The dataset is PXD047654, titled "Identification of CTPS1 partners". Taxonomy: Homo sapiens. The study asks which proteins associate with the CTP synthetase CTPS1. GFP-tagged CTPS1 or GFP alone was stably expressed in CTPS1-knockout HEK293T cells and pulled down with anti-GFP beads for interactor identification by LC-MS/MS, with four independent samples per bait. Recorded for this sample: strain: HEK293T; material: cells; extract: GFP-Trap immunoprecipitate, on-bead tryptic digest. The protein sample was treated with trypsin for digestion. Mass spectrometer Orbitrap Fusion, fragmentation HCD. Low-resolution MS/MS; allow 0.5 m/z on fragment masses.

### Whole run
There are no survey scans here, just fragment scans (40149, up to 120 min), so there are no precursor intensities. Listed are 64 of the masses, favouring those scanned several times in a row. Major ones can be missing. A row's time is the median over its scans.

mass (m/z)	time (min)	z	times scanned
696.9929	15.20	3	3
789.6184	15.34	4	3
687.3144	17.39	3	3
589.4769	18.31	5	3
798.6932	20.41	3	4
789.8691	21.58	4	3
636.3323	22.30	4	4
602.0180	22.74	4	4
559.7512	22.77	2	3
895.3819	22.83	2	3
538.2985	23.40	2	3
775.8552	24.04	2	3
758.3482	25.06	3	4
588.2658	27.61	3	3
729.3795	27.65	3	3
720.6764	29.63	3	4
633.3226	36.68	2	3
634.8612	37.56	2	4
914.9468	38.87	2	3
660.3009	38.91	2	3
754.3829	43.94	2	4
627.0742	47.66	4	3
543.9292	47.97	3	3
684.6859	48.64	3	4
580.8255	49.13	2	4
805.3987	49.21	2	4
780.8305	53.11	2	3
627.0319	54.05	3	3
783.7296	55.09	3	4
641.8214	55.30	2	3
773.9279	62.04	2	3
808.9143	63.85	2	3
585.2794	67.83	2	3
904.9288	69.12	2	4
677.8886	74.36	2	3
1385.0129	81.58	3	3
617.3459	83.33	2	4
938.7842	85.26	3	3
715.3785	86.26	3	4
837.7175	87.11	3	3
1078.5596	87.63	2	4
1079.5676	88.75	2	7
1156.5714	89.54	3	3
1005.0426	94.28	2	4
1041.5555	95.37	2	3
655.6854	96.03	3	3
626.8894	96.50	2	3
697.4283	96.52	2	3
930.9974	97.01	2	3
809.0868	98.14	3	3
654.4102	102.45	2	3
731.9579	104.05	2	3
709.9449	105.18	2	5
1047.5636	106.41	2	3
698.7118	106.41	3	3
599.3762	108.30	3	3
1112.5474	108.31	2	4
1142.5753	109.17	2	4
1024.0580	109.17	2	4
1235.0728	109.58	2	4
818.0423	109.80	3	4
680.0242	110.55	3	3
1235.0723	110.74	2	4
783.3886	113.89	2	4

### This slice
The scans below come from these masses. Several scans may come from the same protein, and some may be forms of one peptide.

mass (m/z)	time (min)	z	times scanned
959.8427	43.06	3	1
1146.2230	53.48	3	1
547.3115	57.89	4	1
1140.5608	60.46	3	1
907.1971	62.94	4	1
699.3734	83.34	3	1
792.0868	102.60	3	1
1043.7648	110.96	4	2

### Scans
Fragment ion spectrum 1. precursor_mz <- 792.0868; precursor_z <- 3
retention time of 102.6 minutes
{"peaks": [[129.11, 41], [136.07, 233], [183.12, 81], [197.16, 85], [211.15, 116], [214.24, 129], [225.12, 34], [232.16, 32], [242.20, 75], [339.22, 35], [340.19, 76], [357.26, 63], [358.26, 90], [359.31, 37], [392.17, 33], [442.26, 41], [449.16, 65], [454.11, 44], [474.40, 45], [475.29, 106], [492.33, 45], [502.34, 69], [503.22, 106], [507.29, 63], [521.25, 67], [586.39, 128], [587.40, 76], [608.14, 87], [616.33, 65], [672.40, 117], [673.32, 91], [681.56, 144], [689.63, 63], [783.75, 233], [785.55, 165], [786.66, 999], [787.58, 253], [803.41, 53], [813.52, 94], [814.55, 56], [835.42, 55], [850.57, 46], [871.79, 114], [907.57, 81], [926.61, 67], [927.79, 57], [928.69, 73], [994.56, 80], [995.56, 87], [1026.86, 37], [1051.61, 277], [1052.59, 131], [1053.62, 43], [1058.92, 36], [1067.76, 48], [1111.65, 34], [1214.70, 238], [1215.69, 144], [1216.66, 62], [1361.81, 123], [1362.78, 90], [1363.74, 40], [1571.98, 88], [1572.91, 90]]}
Fragment annotation:
m/z 232.16: y2 +GR
m/z 507.29: y4 +FK
m/z 850.57: y7 +LTE
m/z 907.57: y8 +G
m/z 994.56: y9 +S
m/z 1051.61: y10 +G
m/z 1214.70: y11 +Y
m/z 608.14: y11++
m/z 1361.81: y12 +F
m/z 681.56: y12++
m/z 1571.98: y14 +PL
m/z 786.66: y14++
m/z 871.79: y16++ +GI
m/z 242.20: b2 +QL
m/z 357.26: b3 +D
m/z 803.41: b7
m/z 225.12: b2-NH3
m/z 339.22: b3-H2O
m/z 340.19: b3-NH3
m/z 502.34: b4-H2O
m/z 503.22: b4-NH3
m/z 616.33: b5-NH3
m/z 785.55: b7-H2O
m/z 995.56: b9-H2O
m/z 214.24: a2 or y2-H2O
m/z 672.40: b6-H2O or y12-H2O++
m/z 136.07: immonium Y
m/z 1052.59: y10 isotope
m/z 1215.69: y11 isotope
m/z 1362.78: y12 isotope
m/z 1572.91: y14 isotope
Best hit: QLDYLGIPLFYGSGLTEFKGR - 99%
Source protein: Serine/threonine-protein kinase VRK2 (VRK2, Q86Y07)

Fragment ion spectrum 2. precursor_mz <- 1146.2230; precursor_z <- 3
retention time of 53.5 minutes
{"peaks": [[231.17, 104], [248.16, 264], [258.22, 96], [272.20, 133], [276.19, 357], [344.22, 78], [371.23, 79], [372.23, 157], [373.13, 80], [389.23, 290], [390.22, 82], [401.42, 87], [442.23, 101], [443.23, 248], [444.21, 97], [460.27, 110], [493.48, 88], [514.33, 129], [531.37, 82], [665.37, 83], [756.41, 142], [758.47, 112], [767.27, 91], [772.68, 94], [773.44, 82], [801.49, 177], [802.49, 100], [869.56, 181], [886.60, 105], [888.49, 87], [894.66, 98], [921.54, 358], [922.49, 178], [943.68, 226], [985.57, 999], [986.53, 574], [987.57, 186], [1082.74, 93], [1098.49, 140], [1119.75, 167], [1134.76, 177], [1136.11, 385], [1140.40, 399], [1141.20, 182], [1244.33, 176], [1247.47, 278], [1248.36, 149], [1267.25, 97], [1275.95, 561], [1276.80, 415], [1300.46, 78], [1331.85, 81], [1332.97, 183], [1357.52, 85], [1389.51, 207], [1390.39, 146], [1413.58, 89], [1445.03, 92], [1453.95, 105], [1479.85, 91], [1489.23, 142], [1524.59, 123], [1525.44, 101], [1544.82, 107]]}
Fragment annotation: no assignments
Best hit: no confident match

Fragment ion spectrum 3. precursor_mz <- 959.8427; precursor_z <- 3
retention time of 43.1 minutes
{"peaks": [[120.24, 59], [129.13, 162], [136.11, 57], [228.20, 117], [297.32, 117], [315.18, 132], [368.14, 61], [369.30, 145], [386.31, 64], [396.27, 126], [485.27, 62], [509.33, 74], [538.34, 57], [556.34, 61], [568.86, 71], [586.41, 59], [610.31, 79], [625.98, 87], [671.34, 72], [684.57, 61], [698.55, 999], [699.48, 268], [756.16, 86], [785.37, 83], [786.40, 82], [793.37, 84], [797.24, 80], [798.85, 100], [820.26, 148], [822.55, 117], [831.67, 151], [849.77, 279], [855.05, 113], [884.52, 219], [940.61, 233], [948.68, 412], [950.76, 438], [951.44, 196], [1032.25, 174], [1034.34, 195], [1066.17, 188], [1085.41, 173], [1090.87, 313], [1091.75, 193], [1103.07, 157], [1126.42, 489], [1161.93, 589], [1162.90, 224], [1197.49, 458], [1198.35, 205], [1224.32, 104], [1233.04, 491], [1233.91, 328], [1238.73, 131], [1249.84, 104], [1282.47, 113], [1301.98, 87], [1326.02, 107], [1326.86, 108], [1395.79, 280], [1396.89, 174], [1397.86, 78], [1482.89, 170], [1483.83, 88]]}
Fragment annotation:
m/z 1085.41: y13
m/z 1395.79: y16 +PGR
m/z 756.16: y17++ +D
m/z 820.26: y18++ +K
m/z 948.68: y21++ +GAE
m/z 1090.87: y24++ +NGL
m/z 1126.42: y25++ +A
m/z 1161.93: y26++ +A
m/z 1197.49: y27++ +A
m/z 798.85: y27+++
m/z 1233.04: y28++ +A
m/z 822.55: y28+++
m/z 1282.47: y29++ +V
m/z 1326.02: y30++ +S
m/z 228.20: b2 +LN
m/z 315.18: b3 +S
m/z 485.27: b5 +VA
m/z 556.34: b6 +A
m/z 1482.89: b16
m/z 940.61: b20++
m/z 1238.73: b28++
m/z 129.13: y1-H2O
m/z 297.32: b3-H2O
m/z 396.27: b4-H2O
m/z 538.34: b6-H2O
m/z 610.31: b7-NH3
m/z 386.31: a4
m/z 698.55: y16++ or b8
m/z 884.52: y19++ or y30+++
m/z 1396.89: y16 isotope
m/z 1483.83: b16 isotope
Best hit: LNSVAAAANGLGAEKDPGRSAPGAASAAAALK - 90%
Source protein: Zinc finger protein 703 (ZNF703, Q9H7S9)

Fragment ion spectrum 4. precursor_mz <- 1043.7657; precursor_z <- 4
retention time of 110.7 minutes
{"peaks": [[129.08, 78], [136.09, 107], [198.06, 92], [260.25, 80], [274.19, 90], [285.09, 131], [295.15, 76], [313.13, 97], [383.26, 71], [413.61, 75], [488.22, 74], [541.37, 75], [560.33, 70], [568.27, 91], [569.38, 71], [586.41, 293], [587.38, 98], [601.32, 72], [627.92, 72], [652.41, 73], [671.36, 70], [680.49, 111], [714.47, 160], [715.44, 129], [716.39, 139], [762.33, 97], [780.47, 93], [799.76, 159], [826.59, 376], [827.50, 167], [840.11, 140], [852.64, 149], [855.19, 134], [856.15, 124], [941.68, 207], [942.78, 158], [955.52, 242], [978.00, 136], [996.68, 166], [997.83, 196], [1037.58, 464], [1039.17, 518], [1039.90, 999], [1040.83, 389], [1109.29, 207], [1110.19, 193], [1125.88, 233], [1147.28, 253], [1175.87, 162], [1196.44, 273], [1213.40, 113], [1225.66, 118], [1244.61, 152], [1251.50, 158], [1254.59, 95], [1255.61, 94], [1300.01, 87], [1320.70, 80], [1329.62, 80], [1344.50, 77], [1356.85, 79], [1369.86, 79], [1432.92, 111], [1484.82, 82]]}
Fragment annotation: no assignments
Best hit: no confident match

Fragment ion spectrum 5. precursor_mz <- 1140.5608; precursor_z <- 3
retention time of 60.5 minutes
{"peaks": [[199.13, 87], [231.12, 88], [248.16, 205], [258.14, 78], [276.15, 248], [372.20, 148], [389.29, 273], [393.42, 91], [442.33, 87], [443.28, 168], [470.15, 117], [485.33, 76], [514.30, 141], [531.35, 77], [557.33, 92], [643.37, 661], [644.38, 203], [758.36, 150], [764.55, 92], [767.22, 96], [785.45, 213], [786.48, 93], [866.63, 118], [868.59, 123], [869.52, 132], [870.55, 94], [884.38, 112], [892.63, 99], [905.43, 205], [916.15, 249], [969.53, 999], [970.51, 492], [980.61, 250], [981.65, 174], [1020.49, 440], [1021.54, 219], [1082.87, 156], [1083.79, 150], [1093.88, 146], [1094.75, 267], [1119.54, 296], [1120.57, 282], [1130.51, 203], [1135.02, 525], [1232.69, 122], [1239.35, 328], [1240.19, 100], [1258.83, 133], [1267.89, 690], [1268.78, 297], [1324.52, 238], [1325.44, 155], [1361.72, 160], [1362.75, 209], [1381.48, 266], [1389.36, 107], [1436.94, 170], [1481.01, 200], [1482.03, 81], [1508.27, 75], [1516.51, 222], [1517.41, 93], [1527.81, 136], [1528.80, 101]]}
Fragment annotation:
m/z 470.15: y4
m/z 557.33: y5 +S
m/z 785.45: y7 +PM
m/z 393.42: y7++
m/z 969.53: y9 +PS
m/z 485.33: y9++
m/z 1527.81: y15
m/z 1239.35: y26++
m/z 1267.89: y27++ +G
m/z 1324.52: y28++ +L
m/z 1381.48: y29++ +N
m/z 1481.01: y31++ +AQ
m/z 1516.51: y32++ +A
m/z 276.15: b2 +QF
m/z 389.29: b3 +I
m/z 531.35: b5 +AA
m/z 1258.83: y27-H2O++
m/z 258.14: b2-H2O
m/z 372.20: b3-NH3
m/z 442.33: b4-H2O
m/z 443.28: b4-NH3
m/z 514.30: b5-NH3
m/z 868.59: b8-H2O
m/z 869.52: b8-NH3
m/z 248.16: a2
m/z 764.55: y15++ or y24-H2O+++
m/z 1135.02: prec-H2O+++
m/z 786.48: y7 isotope
m/z 870.55: b8-NH3 isotope
m/z 970.51: y9 isotope
m/z 1528.80: y15 isotope
Best hit: QFIAAQNLGPASGHGTPASSPSSSSLPSPMSPTPR - 90%
Source protein: Palladin (PALLD, Q8WX93)

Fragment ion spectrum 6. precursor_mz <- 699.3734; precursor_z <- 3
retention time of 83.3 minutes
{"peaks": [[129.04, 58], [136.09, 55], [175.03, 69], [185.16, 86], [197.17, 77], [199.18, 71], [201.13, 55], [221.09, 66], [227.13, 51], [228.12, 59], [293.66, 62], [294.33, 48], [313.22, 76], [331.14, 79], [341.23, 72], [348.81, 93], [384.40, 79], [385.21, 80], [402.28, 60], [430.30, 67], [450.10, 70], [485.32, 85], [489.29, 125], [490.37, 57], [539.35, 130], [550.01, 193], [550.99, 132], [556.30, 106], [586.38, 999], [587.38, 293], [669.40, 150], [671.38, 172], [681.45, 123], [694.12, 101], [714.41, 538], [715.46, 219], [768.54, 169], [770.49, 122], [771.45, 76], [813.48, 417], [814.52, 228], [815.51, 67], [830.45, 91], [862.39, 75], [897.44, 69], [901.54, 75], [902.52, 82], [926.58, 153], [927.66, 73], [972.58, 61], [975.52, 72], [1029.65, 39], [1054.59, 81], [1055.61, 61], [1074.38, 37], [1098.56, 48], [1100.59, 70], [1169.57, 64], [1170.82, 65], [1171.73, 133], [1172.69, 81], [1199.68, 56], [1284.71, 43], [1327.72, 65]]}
Fragment annotation:
m/z 175.03: y1 +R
m/z 586.38: y5
m/z 714.41: y6 +K
m/z 201.13: b2 +SL
m/z 489.29: b9++
m/z 1171.73: b11 +PP
m/z 136.09: immonium Y
m/z 587.38: y5 isotope
m/z 715.46: y6 isotope
m/z 1172.69: b11 isotope
Best hit: SLAAGVWEYPPNPKSRAPR - 90%
Source protein: Vasculin (GPBP1, Q86WP2)

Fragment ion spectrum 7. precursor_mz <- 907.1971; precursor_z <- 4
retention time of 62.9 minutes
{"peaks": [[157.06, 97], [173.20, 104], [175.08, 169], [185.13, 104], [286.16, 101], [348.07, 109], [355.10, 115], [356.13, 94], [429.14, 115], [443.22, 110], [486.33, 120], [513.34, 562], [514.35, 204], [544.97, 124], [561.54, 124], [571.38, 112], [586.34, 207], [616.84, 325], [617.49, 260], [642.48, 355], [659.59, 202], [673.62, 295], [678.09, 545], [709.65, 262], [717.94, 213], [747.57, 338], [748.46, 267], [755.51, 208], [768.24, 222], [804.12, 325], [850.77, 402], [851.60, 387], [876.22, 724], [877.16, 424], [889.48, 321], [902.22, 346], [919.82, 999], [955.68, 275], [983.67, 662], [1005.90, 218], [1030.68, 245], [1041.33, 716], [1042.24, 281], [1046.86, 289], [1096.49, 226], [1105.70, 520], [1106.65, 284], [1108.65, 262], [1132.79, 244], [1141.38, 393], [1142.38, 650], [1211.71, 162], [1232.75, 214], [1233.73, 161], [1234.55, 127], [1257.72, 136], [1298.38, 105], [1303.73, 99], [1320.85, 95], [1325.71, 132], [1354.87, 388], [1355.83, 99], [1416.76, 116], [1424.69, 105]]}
Fragment annotation:
m/z 175.08: y1 +R
m/z 513.34: y4 +PQI
m/z 642.48: y5 +E
m/z 755.51: y6 +I
m/z 1005.90: y8 +HL
m/z 1320.85: y11 +SNN
m/z 717.94: y12++ +N
m/z 804.12: y14++ +AT
m/z 876.22: y16++ +GS
m/z 919.82: y17++ +S
m/z 983.67: y19++ +GA
m/z 1041.33: y20++ +D
m/z 1105.70: y21++ +E
m/z 1141.38: y22++ +A
m/z 1108.65: y30+++
m/z 1142.38: y31+++ +T
m/z 747.57: b6
m/z 1232.75: b10
m/z 616.84: b10++
m/z 673.62: b11++ +L
m/z 1416.76: b12 +A
m/z 1303.73: y11-NH3
m/z 185.13: b2-H2O
m/z 286.16: b3-H2O
m/z 1096.49: b21++ or y21-H2O++
m/z 514.35: y4 isotope
Best hit: TTTWTRPIM[Oxidation]QLAEDGASGSATNSNNHLIEPQIR - 99%
Source protein: E3 ubiquitin-protein ligase NEDD4-like (NEDD4L, Q96PU5)

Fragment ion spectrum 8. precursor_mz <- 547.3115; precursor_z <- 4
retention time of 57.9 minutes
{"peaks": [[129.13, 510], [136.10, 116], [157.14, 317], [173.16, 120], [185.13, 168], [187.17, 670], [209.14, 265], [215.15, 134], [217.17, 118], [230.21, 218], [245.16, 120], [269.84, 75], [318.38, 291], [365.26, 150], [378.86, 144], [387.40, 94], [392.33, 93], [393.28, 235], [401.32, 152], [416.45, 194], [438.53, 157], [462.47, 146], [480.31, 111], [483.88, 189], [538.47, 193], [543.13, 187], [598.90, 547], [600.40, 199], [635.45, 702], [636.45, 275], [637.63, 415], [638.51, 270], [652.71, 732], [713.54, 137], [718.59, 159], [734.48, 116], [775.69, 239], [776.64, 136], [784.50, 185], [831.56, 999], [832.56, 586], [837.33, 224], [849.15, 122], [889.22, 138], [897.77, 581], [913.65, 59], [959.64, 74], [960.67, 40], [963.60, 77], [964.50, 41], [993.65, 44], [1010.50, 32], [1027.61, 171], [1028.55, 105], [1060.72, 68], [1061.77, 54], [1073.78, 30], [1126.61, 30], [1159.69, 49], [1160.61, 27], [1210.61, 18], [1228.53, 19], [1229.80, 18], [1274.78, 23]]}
Fragment annotation:
m/z 401.32: y3 +LRL
m/z 538.47: y4 +H
m/z 269.84: y4++
m/z 635.45: y5 +P
m/z 318.38: y5++
m/z 734.48: y6 +V
m/z 831.56: y7 +P
m/z 416.45: y7++
m/z 959.64: y8 +K
m/z 480.31: y8++
m/z 1060.72: y9 +T
m/z 1159.69: y10 +V
m/z 387.40: y10+++
m/z 1274.78: y11 +D
m/z 775.69: y13++ +FQ
m/z 849.15: y14++ +F
m/z 897.77: y15++ +P
m/z 598.90: y15+++
m/z 185.13: b2 +AL
m/z 393.28: b4 +AH
m/z 784.50: b7 +PFF
m/z 1027.61: b9 +QD
m/z 1126.61: b10 +V
m/z 1010.50: b9-NH3
m/z 157.14: a2
m/z 365.26: a4
m/z 637.63: y11++ or b6
m/z 543.13: prec-H2O++++
m/z 636.45: y5 isotope
m/z 832.56: y7 isotope
m/z 960.67: y8 isotope
m/z 1028.55: b9 isotope
m/z 1061.77: y9 isotope
m/z 1160.61: y10 isotope
Best hit: ALAHPFFQDVTKPVPHLRL - 99%
Source protein: Cyclin-dependent kinase 2 (CDK2, P24941)

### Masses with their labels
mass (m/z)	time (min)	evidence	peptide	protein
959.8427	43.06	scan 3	LNSVAAAANGLGAEKDPGRSAPGAASAAAALK	ZNF703
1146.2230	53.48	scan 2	unknown	-
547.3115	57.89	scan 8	ALAHPFFQDVTKPVPHLRL	CDK2
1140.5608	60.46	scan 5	QFIAAQNLGPASGHGTPASSPSSSSLPSPMSPTPR	PALLD
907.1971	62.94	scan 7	TTTWTRPIM[Oxidation]QLAEDGASGSATNSNNHLIEPQIR	NEDD4L
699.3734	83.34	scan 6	SLAAGVWEYPPNPKSRAPR	GPBP1
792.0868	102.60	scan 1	QLDYLGIPLFYGSGLTEFKGR	VRK2
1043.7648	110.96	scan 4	unknown	-